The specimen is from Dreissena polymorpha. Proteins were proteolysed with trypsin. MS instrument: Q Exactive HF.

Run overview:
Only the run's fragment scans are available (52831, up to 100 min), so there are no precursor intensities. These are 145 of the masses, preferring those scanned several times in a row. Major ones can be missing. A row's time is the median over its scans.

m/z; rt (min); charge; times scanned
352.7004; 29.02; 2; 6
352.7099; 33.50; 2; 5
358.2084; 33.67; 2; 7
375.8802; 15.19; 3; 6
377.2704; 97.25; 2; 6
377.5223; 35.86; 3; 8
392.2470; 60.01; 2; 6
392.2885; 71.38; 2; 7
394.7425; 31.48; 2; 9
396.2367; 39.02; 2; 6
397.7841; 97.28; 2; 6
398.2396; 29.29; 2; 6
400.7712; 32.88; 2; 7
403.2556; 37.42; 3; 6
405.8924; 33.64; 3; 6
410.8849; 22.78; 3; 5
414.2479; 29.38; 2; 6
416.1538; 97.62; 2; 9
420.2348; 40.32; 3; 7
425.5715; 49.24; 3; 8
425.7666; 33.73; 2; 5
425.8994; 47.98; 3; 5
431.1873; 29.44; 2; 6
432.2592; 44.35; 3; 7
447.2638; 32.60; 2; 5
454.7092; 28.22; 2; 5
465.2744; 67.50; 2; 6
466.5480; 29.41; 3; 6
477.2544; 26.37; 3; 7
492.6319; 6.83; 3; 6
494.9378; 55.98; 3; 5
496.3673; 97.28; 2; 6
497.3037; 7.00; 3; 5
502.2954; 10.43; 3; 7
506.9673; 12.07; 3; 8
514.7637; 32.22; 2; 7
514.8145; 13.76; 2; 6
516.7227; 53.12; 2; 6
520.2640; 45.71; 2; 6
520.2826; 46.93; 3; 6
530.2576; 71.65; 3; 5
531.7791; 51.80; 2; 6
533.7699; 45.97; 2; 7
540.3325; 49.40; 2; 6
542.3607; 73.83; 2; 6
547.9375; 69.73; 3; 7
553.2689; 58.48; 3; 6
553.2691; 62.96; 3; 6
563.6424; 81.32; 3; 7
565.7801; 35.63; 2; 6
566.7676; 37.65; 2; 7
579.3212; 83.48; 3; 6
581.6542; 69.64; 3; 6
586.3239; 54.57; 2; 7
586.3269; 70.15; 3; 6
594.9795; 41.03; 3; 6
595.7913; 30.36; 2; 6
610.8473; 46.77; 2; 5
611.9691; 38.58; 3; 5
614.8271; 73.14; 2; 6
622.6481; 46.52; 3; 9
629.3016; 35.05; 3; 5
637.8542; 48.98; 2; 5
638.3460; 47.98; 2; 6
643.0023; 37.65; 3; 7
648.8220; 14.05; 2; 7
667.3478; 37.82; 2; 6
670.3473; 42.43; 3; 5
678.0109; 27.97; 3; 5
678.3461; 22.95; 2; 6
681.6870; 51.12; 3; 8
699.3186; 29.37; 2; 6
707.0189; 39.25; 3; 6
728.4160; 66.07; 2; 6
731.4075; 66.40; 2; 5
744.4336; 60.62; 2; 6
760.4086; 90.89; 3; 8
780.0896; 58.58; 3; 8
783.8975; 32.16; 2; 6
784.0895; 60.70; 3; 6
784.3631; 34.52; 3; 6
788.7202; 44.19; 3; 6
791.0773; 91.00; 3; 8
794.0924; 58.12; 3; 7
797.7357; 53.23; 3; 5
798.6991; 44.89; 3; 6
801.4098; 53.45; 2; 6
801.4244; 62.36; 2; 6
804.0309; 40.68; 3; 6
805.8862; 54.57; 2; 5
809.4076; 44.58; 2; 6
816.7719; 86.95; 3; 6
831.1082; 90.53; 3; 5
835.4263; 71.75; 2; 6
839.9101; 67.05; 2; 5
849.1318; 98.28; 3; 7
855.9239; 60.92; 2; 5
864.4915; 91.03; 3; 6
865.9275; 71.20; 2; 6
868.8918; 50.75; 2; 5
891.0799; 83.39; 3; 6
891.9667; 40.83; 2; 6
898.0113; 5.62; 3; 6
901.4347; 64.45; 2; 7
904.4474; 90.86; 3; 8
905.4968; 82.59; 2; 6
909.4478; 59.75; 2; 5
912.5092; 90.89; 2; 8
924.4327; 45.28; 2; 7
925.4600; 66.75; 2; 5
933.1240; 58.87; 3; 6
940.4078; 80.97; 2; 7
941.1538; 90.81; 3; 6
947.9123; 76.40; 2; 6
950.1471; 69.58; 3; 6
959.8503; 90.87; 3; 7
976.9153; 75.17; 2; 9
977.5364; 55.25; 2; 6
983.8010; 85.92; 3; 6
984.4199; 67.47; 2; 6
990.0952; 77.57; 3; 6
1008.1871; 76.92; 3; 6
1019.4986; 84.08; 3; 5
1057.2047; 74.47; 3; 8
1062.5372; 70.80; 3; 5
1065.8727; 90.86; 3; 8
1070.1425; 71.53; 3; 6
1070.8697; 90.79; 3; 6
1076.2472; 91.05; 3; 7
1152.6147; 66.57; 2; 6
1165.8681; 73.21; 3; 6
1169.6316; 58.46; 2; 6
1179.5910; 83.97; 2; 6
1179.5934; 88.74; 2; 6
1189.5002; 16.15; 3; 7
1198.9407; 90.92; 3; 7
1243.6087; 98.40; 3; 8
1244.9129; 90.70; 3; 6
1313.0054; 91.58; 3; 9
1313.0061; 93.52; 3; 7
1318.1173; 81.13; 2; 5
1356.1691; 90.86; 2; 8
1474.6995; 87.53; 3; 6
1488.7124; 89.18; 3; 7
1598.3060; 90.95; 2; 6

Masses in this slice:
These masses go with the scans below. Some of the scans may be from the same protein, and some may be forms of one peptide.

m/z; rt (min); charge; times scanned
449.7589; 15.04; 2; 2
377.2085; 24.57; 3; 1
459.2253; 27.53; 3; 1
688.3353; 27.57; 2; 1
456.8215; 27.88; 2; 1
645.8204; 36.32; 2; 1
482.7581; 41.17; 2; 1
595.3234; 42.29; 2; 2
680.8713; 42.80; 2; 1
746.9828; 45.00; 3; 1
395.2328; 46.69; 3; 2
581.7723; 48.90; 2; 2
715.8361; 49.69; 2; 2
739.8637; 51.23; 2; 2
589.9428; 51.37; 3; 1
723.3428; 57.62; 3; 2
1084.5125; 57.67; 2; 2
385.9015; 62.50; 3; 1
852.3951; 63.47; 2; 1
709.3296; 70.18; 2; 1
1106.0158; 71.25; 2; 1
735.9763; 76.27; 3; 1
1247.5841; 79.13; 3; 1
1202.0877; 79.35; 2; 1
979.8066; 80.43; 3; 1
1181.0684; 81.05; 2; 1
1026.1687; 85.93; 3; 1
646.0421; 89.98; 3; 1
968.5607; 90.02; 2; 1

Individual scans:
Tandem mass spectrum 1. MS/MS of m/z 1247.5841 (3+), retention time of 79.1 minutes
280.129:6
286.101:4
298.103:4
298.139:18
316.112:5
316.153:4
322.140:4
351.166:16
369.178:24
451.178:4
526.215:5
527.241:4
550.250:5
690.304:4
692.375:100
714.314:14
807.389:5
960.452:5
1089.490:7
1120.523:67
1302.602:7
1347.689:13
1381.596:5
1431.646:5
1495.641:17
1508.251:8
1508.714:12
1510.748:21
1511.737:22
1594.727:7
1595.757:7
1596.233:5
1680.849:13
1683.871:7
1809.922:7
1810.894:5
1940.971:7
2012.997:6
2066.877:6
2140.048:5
Labelled peaks:
y6: 692.375
y10: 1120.523
b4-H2O: 369.178
y13: 1510.748
b3-H2O: 298.139
y12: 1347.689
y15: 1680.849
y26²⁺: 1508.714
y22²⁺: 1302.602
y28²⁺: 1595.757
y16: 1809.922
y17: 1940.971
y7: 807.389
y19: 2140.048
b5: 550.250
internal-PSEDP: 526.215
b3: 316.153
internal-SAY: 322.140
Putative peptide: EVSAYSSPSDLN[Deamidated]YWQAMEGIYVKPSEDPVGTYR isolated at M+1
Confidence: fair
Also possible: EVSAYSSPSDLNYWQAMEGIYVKPSEDPVGTYR isolated at M+2 (speculative); EVSAYSSPSDLNYWQ[Deamidated]AMEGIYVKPSEDPVGTYR isolated at M+1 (speculative)
Protein: MIR domain-containing protein (DPMN_057606, A0A9D4HEK1)

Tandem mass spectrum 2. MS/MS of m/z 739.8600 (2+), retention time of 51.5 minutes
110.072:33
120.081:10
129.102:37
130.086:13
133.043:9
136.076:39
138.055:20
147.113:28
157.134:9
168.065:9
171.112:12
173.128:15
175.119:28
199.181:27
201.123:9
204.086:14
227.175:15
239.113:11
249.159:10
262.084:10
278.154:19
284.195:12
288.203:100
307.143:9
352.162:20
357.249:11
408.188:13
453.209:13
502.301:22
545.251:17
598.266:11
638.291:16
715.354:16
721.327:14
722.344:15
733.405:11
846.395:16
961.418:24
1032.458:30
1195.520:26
Labelled peaks:
immonium Y: 136.076
y1-H2O: 129.102
immonium H: 110.072
y9: 1032.458
y1: 147.113
y10: 1195.520
y8: 961.418
y4: 545.251
y7: 846.395
y6: 715.354
y3: 408.188
y1-NH3: 130.086
b3: 284.195
b2: 171.112
y10²⁺: 598.266
y2: 307.143
immonium C(cam): 133.043
Putative peptide: LGIYADMGLHTC[Carbamidomethyl]K
Confidence: firm
Also possible: n/a
Protein: Alpha-galactosidase (DPMN_107322, A0A9D4K6V2)

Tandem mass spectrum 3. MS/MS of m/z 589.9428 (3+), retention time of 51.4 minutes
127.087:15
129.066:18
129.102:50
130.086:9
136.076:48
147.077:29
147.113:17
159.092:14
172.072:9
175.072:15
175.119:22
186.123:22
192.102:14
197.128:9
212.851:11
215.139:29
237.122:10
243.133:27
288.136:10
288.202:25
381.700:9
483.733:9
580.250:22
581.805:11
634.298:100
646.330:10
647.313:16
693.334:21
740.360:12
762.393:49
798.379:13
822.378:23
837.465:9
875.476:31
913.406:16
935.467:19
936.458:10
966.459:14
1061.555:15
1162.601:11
Labelled peaks:
y6: 634.298
y7: 762.393
y8: 875.476
a2: 147.077
y1: 175.119
y9: 1061.555
b2: 175.072
immonium W: 159.092
y13²⁺: 740.360
y10: 1162.601
y10²⁺: 581.805
y11²⁺: 646.330
y7²⁺: 381.700
Putative peptide: SSNGMETWIKPMSGSR
Confidence: firm
Also possible: n/a
Protein: Alpha-galactosidase (DPMN_107322, A0A9D4K6V2)

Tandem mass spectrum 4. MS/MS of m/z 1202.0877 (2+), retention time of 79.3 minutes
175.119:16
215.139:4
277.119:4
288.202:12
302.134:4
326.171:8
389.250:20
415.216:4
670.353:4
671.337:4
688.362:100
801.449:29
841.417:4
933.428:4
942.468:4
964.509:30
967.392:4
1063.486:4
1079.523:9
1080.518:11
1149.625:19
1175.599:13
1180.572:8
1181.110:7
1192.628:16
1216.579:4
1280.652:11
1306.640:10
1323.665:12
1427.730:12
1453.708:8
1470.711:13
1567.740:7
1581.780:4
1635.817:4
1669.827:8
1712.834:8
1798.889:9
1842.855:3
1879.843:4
Labelled peaks:
y6: 688.362
y8: 964.509
y7: 801.449
y3: 389.250
y1: 175.119
y10: 1192.628
y10-NH3: 1175.599
y2: 288.202
y11: 1323.665
y11-NH3: 1306.640
b3-H2O: 326.171
y12-NH3: 1453.708
y14: 1712.834
y6-NH3: 671.337
b8: 933.428
b4: 415.216
b2: 215.139
internal-TEA: 302.134
y13-NH3: 1581.780
internal-FE: 277.119
y6-H2O: 670.353
Putative peptide: ITEAFENQFMGK[Carbamyl]YLPSDTLR
Confidence: good
Also possible: n/a
Protein: Alpha-galactosidase (DPMN_107322, A0A9D4K6V2)

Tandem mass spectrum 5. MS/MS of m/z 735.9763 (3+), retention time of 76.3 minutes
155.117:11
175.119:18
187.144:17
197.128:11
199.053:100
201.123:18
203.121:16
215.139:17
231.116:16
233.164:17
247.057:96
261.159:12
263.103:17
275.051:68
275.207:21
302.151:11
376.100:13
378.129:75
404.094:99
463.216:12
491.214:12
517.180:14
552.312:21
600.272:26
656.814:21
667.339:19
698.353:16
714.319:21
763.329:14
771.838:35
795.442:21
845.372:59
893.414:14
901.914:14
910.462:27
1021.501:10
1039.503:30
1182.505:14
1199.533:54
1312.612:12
Labelled peaks:
b3: 404.094
a2: 247.057
internal-FDD: 378.129
b2: 275.051
y13²⁺: 845.372
y9: 1199.533
y12²⁺: 771.838
y8: 1039.503
y7: 910.462
y9²⁺: 600.272
y11²⁺: 714.319
y10²⁺: 656.814
y2: 275.207
y4: 552.312
y5: 667.339
internal-LF-CO: 233.164
internal-FD: 263.103
y12-NH3²⁺: 763.329
b4: 517.180
y9-NH3: 1182.505
y14²⁺: 901.914
a3: 376.100
internal-LFDD: 491.214
internal-LF: 261.159
y10: 1312.612
y8-H2O: 1021.501
Putative peptide: C[Pyro-carbamidomethyl]MELFDDIC[Carbamidomethyl]EDKDNYKK
Confidence: fair
Also possible: n/a
Protein: Histidine kinase/HSP90-like ATPase domain-containing protein (DPMN_094843, A0A9D4L5F0), if the peptide is right

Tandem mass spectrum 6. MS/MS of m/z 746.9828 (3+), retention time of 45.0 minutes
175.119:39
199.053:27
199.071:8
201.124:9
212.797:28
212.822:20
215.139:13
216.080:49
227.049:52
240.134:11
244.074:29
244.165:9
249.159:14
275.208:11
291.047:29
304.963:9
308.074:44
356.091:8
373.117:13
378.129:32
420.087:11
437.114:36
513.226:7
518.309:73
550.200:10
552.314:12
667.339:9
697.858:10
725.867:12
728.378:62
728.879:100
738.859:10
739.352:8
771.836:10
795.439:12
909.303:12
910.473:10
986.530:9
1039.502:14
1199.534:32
Labelled peaks:
b2: 308.074
b3: 437.114
y9: 1199.534
internal-FDD: 378.129
b2-CH4SO: 244.074
y8: 1039.502
b3-CH4SO: 373.117
y6: 795.439
b7-H2O: 909.303
y4: 552.314
y2: 275.208
b4: 550.200
y7: 910.473
y12²⁺: 771.836
y5: 667.339
Putative peptide: C[Carbamidomethyl]M[Oxidation]ELFDDIC[Carbamidomethyl]EDKDNYKK
Confidence: firm
Also possible: n/a
Protein: Histidine kinase/HSP90-like ATPase domain-containing protein (DPMN_094843, A0A9D4L5F0)

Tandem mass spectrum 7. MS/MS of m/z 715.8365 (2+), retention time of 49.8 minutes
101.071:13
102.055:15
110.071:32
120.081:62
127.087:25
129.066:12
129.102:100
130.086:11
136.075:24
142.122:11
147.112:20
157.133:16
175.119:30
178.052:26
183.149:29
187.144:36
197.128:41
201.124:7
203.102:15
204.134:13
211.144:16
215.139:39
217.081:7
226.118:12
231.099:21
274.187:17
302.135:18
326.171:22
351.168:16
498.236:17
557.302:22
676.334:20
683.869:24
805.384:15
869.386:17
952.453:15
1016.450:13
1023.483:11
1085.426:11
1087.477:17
Labelled peaks:
y1-H2O: 129.102
immonium F: 120.081
b2-H2O: 197.128
b2: 215.139
a2: 187.144
b3-H2O: 326.171
y1: 147.112
internal-TEA: 302.135
y4: 498.236
y7: 869.386
y9: 1087.477
y3: 351.168
y8-CH4SO: 952.453
y7-CH4SO: 805.384
immonium E: 102.055
y8: 1016.450
immonium Q: 101.071
y2: 204.134
y9-CH4SO: 1023.483
y1-NH3: 130.086
Putative peptide: ITEAFENQFM[Oxidation]GK
Confidence: firm
Also possible: n/a
Protein: Alpha-galactosidase (DPMN_107322, A0A9D4K6V2)

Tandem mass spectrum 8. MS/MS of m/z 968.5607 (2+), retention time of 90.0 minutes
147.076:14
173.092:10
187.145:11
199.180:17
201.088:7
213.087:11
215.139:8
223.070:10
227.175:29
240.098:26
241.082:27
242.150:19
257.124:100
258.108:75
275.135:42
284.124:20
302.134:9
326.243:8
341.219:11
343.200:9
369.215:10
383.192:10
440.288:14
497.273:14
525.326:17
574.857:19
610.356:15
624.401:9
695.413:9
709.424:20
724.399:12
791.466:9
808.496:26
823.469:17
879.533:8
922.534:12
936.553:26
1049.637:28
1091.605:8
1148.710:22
Labelled peaks:
y2-H2O: 257.124
y2-NH3: 258.108
y2: 275.135
b2: 227.175
b10: 1049.637
b9: 936.553
b8: 808.496
b11: 1148.710
internal-AET-H2O: 284.124
internal-IQ: 242.150
a2: 199.180
internal-PTGIQI: 610.356
b4: 440.288
y1: 147.076
internal-PTGIQ: 497.273
internal-QIV: 341.219
internal-TI-CO: 187.145
internal-PTGI: 369.215
internal-AE-CO: 173.092
b7: 695.413
b8-NH3: 791.466
internal-TIQ: 343.200
internal-AET: 302.134
b3: 326.243
internal-TI: 215.139
internal-AE: 201.088
Putative peptide: LLVNPTGIQIVVAETIQQ
Confidence: firm
Also possible: n/a
Protein: Alpha-galactosidase (DPMN_107322, A0A9D4K6V2)

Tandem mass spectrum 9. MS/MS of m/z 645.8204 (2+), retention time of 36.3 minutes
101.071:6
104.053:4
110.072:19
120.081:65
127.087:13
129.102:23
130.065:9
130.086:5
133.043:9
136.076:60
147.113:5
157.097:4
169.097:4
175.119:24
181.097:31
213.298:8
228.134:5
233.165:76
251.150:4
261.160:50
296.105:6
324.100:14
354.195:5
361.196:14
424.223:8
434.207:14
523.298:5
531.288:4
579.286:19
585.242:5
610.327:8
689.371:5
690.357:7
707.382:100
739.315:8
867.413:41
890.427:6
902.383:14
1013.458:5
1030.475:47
Labelled peaks:
y6: 707.382
a2: 233.165
immonium F: 120.081
immonium Y: 136.076
b2: 261.160
y8: 1030.475
y7: 867.413
y1-H2O: 129.102
internal-YC[Carbamidomethyl]: 324.100
y7²⁺: 434.207
immonium C(cam): 133.043
y5: 610.327
b3: 424.223
y6-NH3: 690.357
internal-YC[Carbamidomethyl]-CO: 296.105
y8-NH3: 1013.458
y4: 523.298
y6-H2O: 689.371
y1: 147.113
y6²⁺: 354.195
y1-NH3: 130.086
Putative peptide: FLYC[Carbamidomethyl]PSGYRK
Confidence: firm
Also possible: n/a
Protein: Uncharacterized protein (DPMN_026205, A0A9D4LQP6)

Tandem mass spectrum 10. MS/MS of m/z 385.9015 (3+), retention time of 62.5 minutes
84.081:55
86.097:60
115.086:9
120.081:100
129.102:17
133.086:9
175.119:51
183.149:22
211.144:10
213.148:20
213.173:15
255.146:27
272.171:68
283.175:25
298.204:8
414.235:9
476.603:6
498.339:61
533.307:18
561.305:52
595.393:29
Labelled peaks:
immonium F: 120.081
y2: 272.171
y4: 498.339
immonium L/I: 86.097
immonium K-NH3: 84.081
b5: 561.305
y1: 175.119
y5: 595.393
y2-NH3: 255.146
internal-PL-CO: 183.149
a5: 533.307
internal-PL: 211.144
b4: 414.235
y5²⁺: 298.204
Putative peptide: KLDGFPLLPR
Confidence: firm
Also possible: n/a
Protein: U2A'/phosphoprotein 32 family A C-terminal domain-containing protein (DPMN_081994, A0A9D4BGF6)

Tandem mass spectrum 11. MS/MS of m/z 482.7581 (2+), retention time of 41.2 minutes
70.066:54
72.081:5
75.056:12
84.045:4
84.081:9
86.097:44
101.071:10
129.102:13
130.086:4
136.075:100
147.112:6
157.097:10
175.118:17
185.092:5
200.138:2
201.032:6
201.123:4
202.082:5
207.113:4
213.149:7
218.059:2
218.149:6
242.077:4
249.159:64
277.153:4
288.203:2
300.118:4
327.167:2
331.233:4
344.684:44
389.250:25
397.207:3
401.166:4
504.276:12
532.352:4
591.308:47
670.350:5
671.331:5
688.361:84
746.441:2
Relative to scan 4, the neutral mass is about 1438.66 Da lighter. Shared peaks include scan 4's y1, y2, y3 and y6.
Labelled peaks:
immonium Y: 136.075
y6: 688.361
a2: 249.159
immonium P: 70.066
y5: 591.308
y6²⁺: 344.684
immonium L/I: 86.097
y3: 389.250
y1: 175.118
y4: 504.276
internal-PS-CO: 157.097
internal-PS: 185.092
y6-NH3: 671.331
y6-H2O: 670.350
internal-PSD: 300.118
b2: 277.153
internal-PSDT: 401.166
y2: 288.203
Putative peptide: YLPSDTLR
Confidence: firm
Also possible: n/a
Protein: Alpha-galactosidase (DPMN_107322, A0A9D4K6V2)

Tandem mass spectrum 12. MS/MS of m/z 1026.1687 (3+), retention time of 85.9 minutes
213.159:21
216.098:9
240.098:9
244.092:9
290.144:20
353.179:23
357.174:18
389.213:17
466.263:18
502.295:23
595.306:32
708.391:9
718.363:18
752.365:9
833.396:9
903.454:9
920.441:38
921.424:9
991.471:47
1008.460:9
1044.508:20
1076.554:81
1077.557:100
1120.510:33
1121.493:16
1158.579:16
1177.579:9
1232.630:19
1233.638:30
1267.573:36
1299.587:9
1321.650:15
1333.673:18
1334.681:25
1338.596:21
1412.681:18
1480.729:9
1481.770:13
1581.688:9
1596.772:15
Labelled peaks:
y9: 991.471
y8: 920.441
y11: 1267.573
y10: 1120.510
b5-NH3: 595.306
y4: 502.295
b3-NH3: 353.179
y12: 1338.596
internal-IV: 213.159
y2: 290.144
b4-NH3: 466.263
internal-LDQ: 357.174
y6: 718.363
y3: 389.213
internal-DQ: 244.092
internal-DQ-CO: 216.098
b6-NH3: 708.391
b2-NH3: 240.098
y7: 833.396
y14: 1581.688
Putative peptide: QQLLEIVTEQAELDQAFEASDTDIVDR
Confidence: good
Also possible: n/a
Protein: Apoptosis inhibitor 5 (DPMN_007104, A0A9D4RW05)

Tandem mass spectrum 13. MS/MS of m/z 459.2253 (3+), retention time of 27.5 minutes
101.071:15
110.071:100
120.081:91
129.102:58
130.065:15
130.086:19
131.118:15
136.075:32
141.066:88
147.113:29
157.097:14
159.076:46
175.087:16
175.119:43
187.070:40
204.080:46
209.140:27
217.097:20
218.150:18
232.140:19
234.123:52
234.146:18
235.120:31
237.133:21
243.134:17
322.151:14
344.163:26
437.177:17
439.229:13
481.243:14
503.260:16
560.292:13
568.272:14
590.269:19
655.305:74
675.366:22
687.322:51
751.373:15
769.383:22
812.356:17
Labelled peaks:
immonium H: 110.071
a2: 159.076
b2: 187.070
y7: 769.383
y2-H2O: 243.134
internal-DSPH: 437.177
y9²⁺: 503.260
immonium Q: 101.071
y7-H2O: 751.373
y4-H2O: 481.243
internal-SPH: 322.151
Putative peptide: ADSPHVAQAHTEL
Confidence: good
Also possible: n/a
Protein: MIR domain-containing protein (DPMN_057606, A0A9D4HEK1)

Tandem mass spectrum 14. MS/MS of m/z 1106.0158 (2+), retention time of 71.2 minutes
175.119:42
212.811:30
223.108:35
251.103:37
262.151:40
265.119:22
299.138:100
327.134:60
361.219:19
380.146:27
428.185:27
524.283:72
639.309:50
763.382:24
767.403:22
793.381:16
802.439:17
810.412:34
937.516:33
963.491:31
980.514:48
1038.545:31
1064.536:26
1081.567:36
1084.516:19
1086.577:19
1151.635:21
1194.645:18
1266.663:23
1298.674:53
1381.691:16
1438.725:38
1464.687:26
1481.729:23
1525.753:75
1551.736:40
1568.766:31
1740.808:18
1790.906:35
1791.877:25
Labelled peaks: none made
Putative peptide: none found

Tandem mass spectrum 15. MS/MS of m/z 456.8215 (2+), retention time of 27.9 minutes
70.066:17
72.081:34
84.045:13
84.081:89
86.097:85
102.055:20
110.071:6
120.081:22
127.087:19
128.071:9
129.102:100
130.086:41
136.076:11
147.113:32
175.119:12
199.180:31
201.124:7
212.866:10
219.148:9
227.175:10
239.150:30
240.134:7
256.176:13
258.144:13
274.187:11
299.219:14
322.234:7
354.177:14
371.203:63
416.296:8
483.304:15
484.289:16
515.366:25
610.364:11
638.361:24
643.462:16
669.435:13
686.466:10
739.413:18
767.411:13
Labelled peaks:
y1-H2O: 129.102
immonium K-NH3: 84.081
immonium L/I: 86.097
y1-NH3: 130.086
immonium V: 72.081
y1: 147.113
a2: 199.180
y4: 515.366
y5-NH3: 669.435
y5: 686.466
b2: 227.175
y3: 416.296
Putative peptide: ILK[Carbamyl]VIRK
Confidence: tentative
Also possible: [Carbamyl]-ILKVIRK (tentative)
Protein: Histidine kinase/HSP90-like ATPase domain-containing protein (DPMN_094843, A0A9D4L5F0)

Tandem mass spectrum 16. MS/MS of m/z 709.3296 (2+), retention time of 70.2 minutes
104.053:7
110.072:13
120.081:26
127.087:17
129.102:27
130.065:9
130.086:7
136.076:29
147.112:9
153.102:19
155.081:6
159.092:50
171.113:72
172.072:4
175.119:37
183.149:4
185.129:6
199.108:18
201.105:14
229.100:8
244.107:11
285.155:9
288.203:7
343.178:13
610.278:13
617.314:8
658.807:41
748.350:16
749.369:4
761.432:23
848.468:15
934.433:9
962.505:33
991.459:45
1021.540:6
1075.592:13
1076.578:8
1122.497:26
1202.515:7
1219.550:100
Labelled peaks:
y9: 1219.550
a2: 171.113
immonium W: 159.092
y7: 991.459
y10²⁺: 658.807
y1: 175.119
y8: 1122.497
b2: 199.108
y5: 748.350
internal-PM-CO: 201.105
y9²⁺: 610.278
internal-GW: 244.107
y6: 934.433
internal-PM: 229.100
y4: 617.314
y9-NH3: 1202.515
immonium M: 104.053
Putative peptide: TPPMGWMQWQR
Confidence: firm
Also possible: n/a
Protein: Alpha-galactosidase (DPMN_107322, A0A9D4K6V2)
Apparently also in the isolation window: VGWLNSPNVYIR, charge 2, m/z 709.38; its peaks: y2 288.203, b3 343.178, y6 761.432, y7 848.468, y8 962.505, y9 1075.592

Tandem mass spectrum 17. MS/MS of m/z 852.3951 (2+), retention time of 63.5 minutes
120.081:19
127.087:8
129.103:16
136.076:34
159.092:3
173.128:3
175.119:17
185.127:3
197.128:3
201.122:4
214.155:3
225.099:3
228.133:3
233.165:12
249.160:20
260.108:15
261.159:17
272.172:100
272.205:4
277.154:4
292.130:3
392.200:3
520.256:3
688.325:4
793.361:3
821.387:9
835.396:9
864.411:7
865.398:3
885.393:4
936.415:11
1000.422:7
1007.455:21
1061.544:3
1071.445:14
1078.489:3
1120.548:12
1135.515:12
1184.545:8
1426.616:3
Labelled peaks:
immonium Y: 136.076
y10-CH4SO: 1007.455
immonium F: 120.081
y1: 175.119
b2: 261.159
y10: 1071.445
a2: 233.165
y9-CH4SO: 936.415
y8-CH4SO: 821.387
y11: 1184.545
y9: 1000.422
y8: 885.393
y13-NH3: 1426.616
b3: 392.200
b4: 520.256
Putative peptide: LFMQIADAM[Oxidation]ASNGYR
Confidence: firm
Also possible: n/a
Protein: Alpha-galactosidase (DPMN_107322, A0A9D4K6V2)

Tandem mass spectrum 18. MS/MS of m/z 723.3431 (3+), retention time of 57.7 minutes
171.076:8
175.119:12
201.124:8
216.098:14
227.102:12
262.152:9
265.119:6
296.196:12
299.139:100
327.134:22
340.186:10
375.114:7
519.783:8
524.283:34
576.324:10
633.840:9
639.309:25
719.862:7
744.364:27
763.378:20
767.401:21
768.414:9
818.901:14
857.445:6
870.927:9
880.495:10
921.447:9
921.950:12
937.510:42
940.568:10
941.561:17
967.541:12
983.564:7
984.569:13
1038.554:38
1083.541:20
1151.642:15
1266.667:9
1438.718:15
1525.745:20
Labelled peaks:
a2: 299.139
y8: 937.510
y9: 1038.554
y4: 524.283
y5: 639.309
b2: 327.134
y6: 767.401
y14²⁺: 763.378
y14: 1525.745
y10: 1151.642
y13: 1438.718
internal-SQ: 216.098
y15-NH3²⁺: 818.901
y17²⁺ 13C: 921.950
y1: 175.119
y10²⁺: 576.324
y7: 880.495
y17²⁺: 921.447
y2: 262.152
y11²⁺: 633.840
y16²⁺: 870.927
y11: 1266.667
y9²⁺: 519.783
y13²⁺: 719.862
internal-SGDD: 375.114
internal-YT: 265.119
Putative peptide: YYTSQSGDDLTGLKDYVSR
Confidence: firm
Also possible: n/a
Protein: Histidine kinase/HSP90-like ATPase domain-containing protein (DPMN_094843, A0A9D4L5F0)

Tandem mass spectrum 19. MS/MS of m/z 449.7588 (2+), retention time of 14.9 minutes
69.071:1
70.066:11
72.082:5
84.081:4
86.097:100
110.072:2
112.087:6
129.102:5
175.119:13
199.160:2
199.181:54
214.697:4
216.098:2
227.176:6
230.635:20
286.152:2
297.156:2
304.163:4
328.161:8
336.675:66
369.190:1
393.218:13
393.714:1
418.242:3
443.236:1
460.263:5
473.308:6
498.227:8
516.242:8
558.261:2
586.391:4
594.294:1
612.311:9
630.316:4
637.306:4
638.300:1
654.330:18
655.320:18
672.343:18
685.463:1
Labelled peaks:
immonium L/I: 86.097
y5²⁺: 336.675
a2: 199.181
y5: 672.343
y5-NH3: 655.320
y5-H2O: 654.330
y1: 175.119
y6²⁺: 393.218
immonium P: 70.066
y5-NH3²⁺: 328.161
immonium R-NH3: 112.087
b2: 227.176
y3: 460.263
y2: 304.163
y4-NH3: 558.261
y2-H2O: 286.152
internal-PDR: 369.190
y3-NH3: 443.236
Putative peptide: IIPDRER
Confidence: good
Also possible: n/a
Protein: Histidine kinase/HSP90-like ATPase domain-containing protein (DPMN_094843, A0A9D4L5F0)

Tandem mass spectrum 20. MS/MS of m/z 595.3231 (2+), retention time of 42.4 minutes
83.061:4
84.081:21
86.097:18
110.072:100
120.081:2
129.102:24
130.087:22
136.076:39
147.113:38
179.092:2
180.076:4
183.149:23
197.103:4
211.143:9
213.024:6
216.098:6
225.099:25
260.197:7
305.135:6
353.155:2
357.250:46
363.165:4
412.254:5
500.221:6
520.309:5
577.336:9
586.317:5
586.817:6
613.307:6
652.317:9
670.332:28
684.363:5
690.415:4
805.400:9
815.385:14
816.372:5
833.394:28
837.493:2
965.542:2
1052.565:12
Labelled peaks:
immonium H: 110.072
y3: 357.250
immonium Y: 136.076
y1: 147.113
b7: 833.394
b6: 670.332
b2: 225.099
y1-H2O: 129.102
internal-PI-CO: 183.149
y1-NH3: 130.087
immonium K-NH3: 84.081
immonium L/I: 86.097
b7-H2O: 815.385
y9: 1052.565
a7: 805.400
internal-PI: 211.143
b6-H2O: 652.317
y5: 577.336
y2: 260.197
b5: 613.307
prec-NH3²⁺: 586.817
internal-SQ: 216.098
b4: 500.221
prec-H2O²⁺: 586.317
y4: 520.309
b7-NH3: 816.372
a2: 197.103
internal-SQF: 363.165
y6: 690.415
y8: 965.542
y7: 837.493
b3: 353.155
immonium F: 120.081
Putative peptide: HSQFIGYPIK
Confidence: firm
Also possible: n/a
Protein: Histidine kinase/HSP90-like ATPase domain-containing protein (DPMN_094843, A0A9D4L5F0)

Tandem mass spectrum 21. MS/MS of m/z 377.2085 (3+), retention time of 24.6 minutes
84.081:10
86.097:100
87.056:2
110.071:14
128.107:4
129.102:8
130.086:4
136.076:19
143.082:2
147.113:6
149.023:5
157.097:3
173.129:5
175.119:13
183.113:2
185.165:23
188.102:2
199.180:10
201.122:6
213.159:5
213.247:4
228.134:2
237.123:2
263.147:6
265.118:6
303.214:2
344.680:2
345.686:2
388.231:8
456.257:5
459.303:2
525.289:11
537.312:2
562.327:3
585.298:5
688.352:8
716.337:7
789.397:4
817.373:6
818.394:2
Labelled peaks:
immonium L/I: 86.097
immonium Y: 136.076
immonium H: 110.071
y1: 175.119
y4: 525.289
a2: 199.180
y5: 688.352
y3: 388.231
y4²⁺: 263.147
internal-TY: 265.118
y6: 789.397
immonium N: 87.056
y5²⁺: 344.680
internal-LN: 228.134
internal-TY-CO: 237.123
Putative peptide: LLNTYHNVR
Confidence: firm
Also possible: n/a
Protein: MIR domain-containing protein (DPMN_057606, A0A9D4HEK1)

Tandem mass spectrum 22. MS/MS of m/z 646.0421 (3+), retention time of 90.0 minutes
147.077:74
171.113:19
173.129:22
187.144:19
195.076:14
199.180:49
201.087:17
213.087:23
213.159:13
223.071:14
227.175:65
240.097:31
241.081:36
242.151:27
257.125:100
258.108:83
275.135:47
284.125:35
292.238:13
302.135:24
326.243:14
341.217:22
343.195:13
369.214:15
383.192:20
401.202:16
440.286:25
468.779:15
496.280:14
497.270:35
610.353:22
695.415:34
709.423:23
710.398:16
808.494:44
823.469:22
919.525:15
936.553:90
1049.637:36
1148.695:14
Same neutral mass as scan 8, at another charge and at about the same time. Shared peaks include scan 8's b4, b7, b8, b9, b10, b11, y1 and y2.
Labelled peaks:
y2-H2O: 257.125
b9: 936.553
y2-NH3: 258.108
y1: 147.077
b2: 227.175
a2: 199.180
y2: 275.135
b8: 808.494
b10: 1049.637
internal-PTGIQ: 497.270
internal-AET-H2O: 284.125
b7: 695.415
internal-IQ: 242.151
b4: 440.286
internal-AET: 302.135
internal-QIV: 341.217
internal-PTGIQI: 610.353
internal-GI: 171.113
internal-AE: 201.087
internal-VAET: 401.202
internal-PTGI: 369.214
b9-NH3: 919.525
b11: 1148.695
b3: 326.243
internal-TIQ: 343.195
internal-LV: 213.159
Putative peptide: LLVNPTGIQIVVAETIQQ
Confidence: firm
Also possible: n/a
Protein: Alpha-galactosidase (DPMN_107322, A0A9D4K6V2)

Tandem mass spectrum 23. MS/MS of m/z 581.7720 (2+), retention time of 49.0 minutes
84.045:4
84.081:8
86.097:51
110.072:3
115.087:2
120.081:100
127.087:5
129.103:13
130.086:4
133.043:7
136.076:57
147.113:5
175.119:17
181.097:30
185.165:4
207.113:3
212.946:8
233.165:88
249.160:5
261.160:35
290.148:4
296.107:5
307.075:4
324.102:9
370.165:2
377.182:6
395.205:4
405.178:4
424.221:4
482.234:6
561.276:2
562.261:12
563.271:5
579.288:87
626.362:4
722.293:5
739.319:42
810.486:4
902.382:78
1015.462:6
Compared with scan 9, the neutral mass is about 128.10 Da lighter. The peaks in common include scan 9's b2 and b3. Moved by the same mass, divided by the ion's charge: that scan's y4 to 395.205 (y3 here), y5 to 482.234 (y4 here), y6 to 579.288 (y5 here), y6²⁺ to 290.148 (y5²⁺ here), y7 to 739.319 (y6 here).
Labelled peaks:
immonium F: 120.081
a2: 233.165
y5: 579.288
y7: 902.382
immonium Y: 136.076
immonium L/I: 86.097
y6: 739.319
b2: 261.160
y1: 175.119
y5-NH3: 562.261
internal-YC[Carbamidomethyl]: 324.102
immonium C(cam): 133.043
y8: 1015.462
y4: 482.234
y6-NH3: 722.293
internal-YC[Carbamidomethyl]-CO: 296.107
y5²⁺: 290.148
internal-PSGY: 405.178
y3: 395.205
b3: 424.221
y5-H2O: 561.276
y6²⁺: 370.165
Putative peptide: FLYC[Carbamidomethyl]PSGYR
Confidence: firm
Also possible: n/a
Protein: Uncharacterized protein (DPMN_026205, A0A9D4LQP6)

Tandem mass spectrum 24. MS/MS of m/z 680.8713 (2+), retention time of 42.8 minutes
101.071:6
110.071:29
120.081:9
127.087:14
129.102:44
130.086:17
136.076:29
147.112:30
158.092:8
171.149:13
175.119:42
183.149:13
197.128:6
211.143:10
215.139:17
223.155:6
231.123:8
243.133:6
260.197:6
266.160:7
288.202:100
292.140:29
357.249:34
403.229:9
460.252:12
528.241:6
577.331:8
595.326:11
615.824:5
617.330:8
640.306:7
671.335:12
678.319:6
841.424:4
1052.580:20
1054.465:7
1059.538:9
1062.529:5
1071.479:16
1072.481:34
Relative to scan 20, the neutral mass is about 171.10 Da heavier. Shared peaks include that scan's y1, y2, y3, y5 and y9. Moved by the same mass: scan 20's b6 to 841.424 (b7 here).
Labelled peaks:
y1-H2O: 129.102
y3: 357.249
y1: 147.112
b2-NH3: 292.140
immonium H: 110.071
immonium Y: 136.076
y9: 1052.580
y1-NH3: 130.086
b5: 671.335
y10²⁺: 595.326
immonium F: 120.081
y5: 577.331
immonium Q: 101.071
y2: 260.197
b7: 841.424
Putative peptide: K[Carbamyl]HSQFIGYPIK
Confidence: good
Also possible: n/a
Protein: Histidine kinase/HSP90-like ATPase domain-containing protein (DPMN_094843, A0A9D4L5F0)

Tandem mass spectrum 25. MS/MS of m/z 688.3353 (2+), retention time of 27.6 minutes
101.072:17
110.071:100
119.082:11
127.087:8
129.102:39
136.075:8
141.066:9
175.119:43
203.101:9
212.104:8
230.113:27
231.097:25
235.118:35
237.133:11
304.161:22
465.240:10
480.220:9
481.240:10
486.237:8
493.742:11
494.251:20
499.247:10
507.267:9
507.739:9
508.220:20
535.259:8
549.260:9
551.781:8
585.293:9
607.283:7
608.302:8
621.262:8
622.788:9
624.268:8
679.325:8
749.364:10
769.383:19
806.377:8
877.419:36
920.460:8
Labelled peaks:
immonium H: 110.071
b9: 877.419
internal-PH: 235.118
internal-TE: 231.097
b5: 508.220
y9-H2O²⁺: 494.251
y7: 769.383
immonium Q: 101.072
internal-HV: 237.133
y4-H2O: 481.240
y4: 499.247
b10²⁺: 507.739
a5: 480.220
b11-H2O²⁺: 549.260
internal-TE-CO: 203.101
b12²⁺: 622.788
y10²⁺: 551.781
prec-H2O²⁺: 679.325
b8: 806.377
b6: 607.283
Putative peptide: ADSPHVAQAHTEL
Confidence: firm
Also possible: n/a
Protein: MIR domain-containing protein (DPMN_057606, A0A9D4HEK1)

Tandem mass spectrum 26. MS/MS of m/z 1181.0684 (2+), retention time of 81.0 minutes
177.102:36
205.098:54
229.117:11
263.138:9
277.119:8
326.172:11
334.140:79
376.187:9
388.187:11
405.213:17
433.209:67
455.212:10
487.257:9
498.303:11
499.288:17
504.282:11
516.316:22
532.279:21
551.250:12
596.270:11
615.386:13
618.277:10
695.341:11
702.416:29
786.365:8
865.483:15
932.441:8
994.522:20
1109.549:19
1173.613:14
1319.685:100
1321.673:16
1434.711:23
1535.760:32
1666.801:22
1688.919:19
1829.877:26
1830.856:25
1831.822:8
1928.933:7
Labelled peaks:
y11: 1319.685
b3: 334.140
b4: 433.209
b2: 205.098
a2: 177.102
y13: 1535.760
y6: 702.416
y15: 1829.877
y12: 1434.711
y14: 1666.801
y4: 516.316
b5: 532.279
y8: 994.522
y9: 1109.549
a4: 405.213
y4-NH3: 499.288
y7: 865.483
y5: 615.386
internal-DPI: 326.172
a5: 504.282
y4-H2O: 498.303
b6: 695.341
internal-EV: 229.117
internal-PIDEY: 618.277
internal-PIDE: 455.212
internal-VY: 263.138
internal-FEV: 376.187
internal-FE: 277.119
y16: 1928.933
Putative peptide: GFEVVYMTDPIDEYSVQQLK
Confidence: firm
Also possible: n/a
Protein: Histidine kinase/HSP90-like ATPase domain-containing protein (DPMN_094843, A0A9D4L5F0)

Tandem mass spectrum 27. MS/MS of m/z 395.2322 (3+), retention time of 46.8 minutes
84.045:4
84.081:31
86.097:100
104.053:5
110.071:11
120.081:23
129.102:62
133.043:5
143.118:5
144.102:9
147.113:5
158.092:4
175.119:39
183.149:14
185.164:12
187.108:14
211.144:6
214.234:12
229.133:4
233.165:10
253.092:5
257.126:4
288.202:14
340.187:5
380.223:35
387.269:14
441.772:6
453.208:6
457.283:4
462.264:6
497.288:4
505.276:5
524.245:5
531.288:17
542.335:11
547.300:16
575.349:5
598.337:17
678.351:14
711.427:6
Labelled peaks:
immonium L/I: 86.097
b2²⁺: 129.102
y1: 175.119
immonium K-NH3: 84.081
immonium F: 120.081
y4: 598.337
y2: 288.202
y5: 711.427
immonium E-H2O: 84.045
y1-NH3: 158.092
Putative peptide: KKESLYFLR
Confidence: firm
Also possible: n/a
Protein: Uncharacterized protein (DPMN_056922, A0A9D4CU77)

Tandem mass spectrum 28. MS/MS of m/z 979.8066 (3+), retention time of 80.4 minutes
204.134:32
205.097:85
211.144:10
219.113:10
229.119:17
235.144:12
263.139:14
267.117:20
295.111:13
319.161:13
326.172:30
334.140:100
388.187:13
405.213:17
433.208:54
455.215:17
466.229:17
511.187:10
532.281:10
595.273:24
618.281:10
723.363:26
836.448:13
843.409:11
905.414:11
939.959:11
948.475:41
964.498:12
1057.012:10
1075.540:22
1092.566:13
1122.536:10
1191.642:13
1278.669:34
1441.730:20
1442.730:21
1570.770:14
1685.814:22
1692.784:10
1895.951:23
Compared with scan 26, this peptide measures about 576.28 Da heavier. The peaks in common include scan 26's b2, b3, b4 and b5. Shifted by that mass: scan 26's y5 to 1191.642 (y10 here), y6 to 1278.669 (y11 here), y7 to 1441.730 (y12 here), y8 to 1570.770 (y13 here), y9 to 1685.814 (y14 here).
Labelled peaks:
b3: 334.140
b2: 205.097
b4: 433.208
y16²⁺: 948.475
y11: 1278.669
y2: 204.134
internal-DPI: 326.172
y6: 723.363
y5: 595.273
y16: 1895.951
y14: 1685.814
y9-NH3: 1075.540
y12 13C: 1442.730
y12: 1441.730
internal-YM-CO: 267.117
internal-PIDE: 455.215
a4: 405.213
y4: 466.229
internal-EV: 229.119
y13: 1570.770
internal-VY: 263.139
y7: 836.448
y3: 319.161
y9: 1092.566
internal-YM: 295.111
y10: 1191.642
internal-VY-CO: 235.144
y8: 964.498
y14²⁺: 843.409
y16-NH3²⁺: 939.959
internal-PI: 211.144
internal-YMTD: 511.187
b5: 532.281
internal-PIDEY: 618.281
Putative peptide: GFEVVYMTDPIDEYSVQQLKEFDGK
Confidence: good
Also possible: n/a
Protein: Histidine kinase/HSP90-like ATPase domain-containing protein (DPMN_094843, A0A9D4L5F0)

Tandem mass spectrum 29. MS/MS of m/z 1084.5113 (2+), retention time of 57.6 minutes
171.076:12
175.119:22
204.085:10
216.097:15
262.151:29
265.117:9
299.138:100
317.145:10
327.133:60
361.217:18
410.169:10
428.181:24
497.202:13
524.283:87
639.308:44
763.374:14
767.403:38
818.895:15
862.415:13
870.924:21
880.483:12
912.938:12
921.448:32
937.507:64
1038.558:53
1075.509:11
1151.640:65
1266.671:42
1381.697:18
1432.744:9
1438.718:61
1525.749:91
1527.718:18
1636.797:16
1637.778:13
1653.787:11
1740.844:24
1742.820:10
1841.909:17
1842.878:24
The same neutral mass as scan 18, in a different charge state and at about the same time. Recurring here: scan 18's y9, y10, y11, y13, y14, y14²⁺, y16²⁺ and y17²⁺.
Labelled peaks:
a2: 299.138
y14: 1525.749
y4: 524.283
y10: 1151.640
y8: 937.507
y13: 1438.718
b2: 327.133
y9: 1038.558
y5: 639.308
y11: 1266.671
y6: 767.403
y17²⁺: 921.448
y2: 262.151
b3: 428.181
y16: 1740.844
y1: 175.119
y16²⁺: 870.924
y3: 361.217
y12: 1381.697
y15-NH3²⁺: 818.895
internal-SQ: 216.097
y14²⁺: 763.374
b4-H2O: 497.202
y16-NH3²⁺: 862.415
y7: 880.483
y17-NH3²⁺: 912.938
prec-H2O²⁺: 1075.509
internal-TSQ: 317.145
b3-H2O: 410.169
internal-YT: 265.117
Putative peptide: YYTSQSGDDLTGLKDYVSR
Confidence: firm
Also possible: n/a
Protein: Histidine kinase/HSP90-like ATPase domain-containing protein (DPMN_094843, A0A9D4L5F0)

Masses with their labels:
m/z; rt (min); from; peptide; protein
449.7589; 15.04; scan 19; IIPDRER; Histidine kinase/HSP90-like ATPase domain-containing protein (A0A9D4L5F0)
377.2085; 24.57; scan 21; LLNTYHNVR; MIR domain-containing protein (A0A9D4HEK1)
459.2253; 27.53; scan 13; ADSPHVAQAHTEL; MIR domain-containing protein (A0A9D4HEK1)
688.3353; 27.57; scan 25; ADSPHVAQAHTEL; MIR domain-containing protein (A0A9D4HEK1)
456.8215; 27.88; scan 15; ILK[Carbamyl]VIRK (site uncertain); Histidine kinase/HSP90-like ATPase domain-containing protein (A0A9D4L5F0)
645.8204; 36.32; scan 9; FLYC[Carbamidomethyl]PSGYRK; Uncharacterized protein (A0A9D4LQP6)
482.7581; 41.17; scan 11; YLPSDTLR; Alpha-galactosidase (A0A9D4K6V2)
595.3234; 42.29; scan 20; HSQFIGYPIK; Histidine kinase/HSP90-like ATPase domain-containing protein (A0A9D4L5F0)
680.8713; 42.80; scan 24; K[Carbamyl]HSQFIGYPIK; Histidine kinase/HSP90-like ATPase domain-containing protein (A0A9D4L5F0)
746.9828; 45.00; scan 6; C[Carbamidomethyl]M[Oxidation]ELFDDIC[Carbamidomethyl]EDKDNYKK; Histidine kinase/HSP90-like ATPase domain-containing protein (A0A9D4L5F0)
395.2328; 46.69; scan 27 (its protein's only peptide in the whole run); KKESLYFLR; Uncharacterized protein (A0A9D4CU77) (rests on one peptide)
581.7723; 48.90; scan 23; FLYC[Carbamidomethyl]PSGYR; Uncharacterized protein (A0A9D4LQP6)
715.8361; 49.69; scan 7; ITEAFENQFM[Oxidation]GK; Alpha-galactosidase (A0A9D4K6V2)
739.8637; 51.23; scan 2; LGIYADMGLHTC[Carbamidomethyl]K; Alpha-galactosidase (A0A9D4K6V2)
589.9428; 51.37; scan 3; SSNGMETWIKPMSGSR; Alpha-galactosidase (A0A9D4K6V2)
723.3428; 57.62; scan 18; YYTSQSGDDLTGLKDYVSR; Histidine kinase/HSP90-like ATPase domain-containing protein (A0A9D4L5F0)
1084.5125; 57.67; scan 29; YYTSQSGDDLTGLKDYVSR; Histidine kinase/HSP90-like ATPase domain-containing protein (A0A9D4L5F0)
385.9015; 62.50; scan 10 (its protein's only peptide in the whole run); KLDGFPLLPR; U2A'/phosphoprotein 32 family A C-terminal domain-containing protein (A0A9D4BGF6) (rests on one peptide)
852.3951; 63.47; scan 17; LFMQIADAM[Oxidation]ASNGYR; Alpha-galactosidase (A0A9D4K6V2)
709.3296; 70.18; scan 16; TPPMGWMQWQR; Alpha-galactosidase (A0A9D4K6V2)
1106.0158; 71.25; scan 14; not assigned; -
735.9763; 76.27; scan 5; C[Pyro-carbamidomethyl]MELFDDIC[Carbamidomethyl]EDKDNYKK (uncertain); Histidine kinase/HSP90-like ATPase domain-containing protein (A0A9D4L5F0), if the peptide is right
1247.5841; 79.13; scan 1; EVSAYSSPSDLN[Deamidated]YWQAMEGIYVKPSEDPVGTYR isolated at M+1 (uncertain); MIR domain-containing protein (A0A9D4HEK1)
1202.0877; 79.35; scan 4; ITEAFENQFMGK[Carbamyl]YLPSDTLR; Alpha-galactosidase (A0A9D4K6V2)
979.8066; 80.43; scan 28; GFEVVYMTDPIDEYSVQQLKEFDGK; Histidine kinase/HSP90-like ATPase domain-containing protein (A0A9D4L5F0)
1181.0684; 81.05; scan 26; GFEVVYMTDPIDEYSVQQLK; Histidine kinase/HSP90-like ATPase domain-containing protein (A0A9D4L5F0)
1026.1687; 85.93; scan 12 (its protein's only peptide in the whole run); QQLLEIVTEQAELDQAFEASDTDIVDR; Apoptosis inhibitor 5 (A0A9D4RW05) (rests on one peptide)
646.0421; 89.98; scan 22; LLVNPTGIQIVVAETIQQ; Alpha-galactosidase (A0A9D4K6V2)
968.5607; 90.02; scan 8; LLVNPTGIQIVVAETIQQ; Alpha-galactosidase (A0A9D4K6V2)

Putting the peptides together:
- Scans 1, 13, 21 and 25: 3 peptides of MIR domain-containing protein (DPMN_057606, A0A9D4HEK1). These scans cover residues 39-47 and 182-227 of its 227 residues.
- Scans 2, 3, 4, 7, 8, 11, 16, 17 and 22: 8 peptides of Alpha-galactosidase (DPMN_107322, A0A9D4K6V2). These scans cover residues 36-46, 65-79, 128-140, 333-348 and 382-419 of its 419 residues.
- Scans 6, 15, 18, 19, 20, 24, 26, 28 and 29: 8 peptides of Histidine kinase/HSP90-like ATPase domain-containing protein (DPMN_094843, A0A9D4L5F0). These scans cover residues 74-80, 203-213, 398-404, 410-426, 455-473 and 505-529 of its 724 residues. Scan 5 may belong here too.
- Scans 9 and 23: 2 peptides of Uncharacterized protein (DPMN_026205, A0A9D4LQP6). These scans cover residues 58-67 of its 80 residues.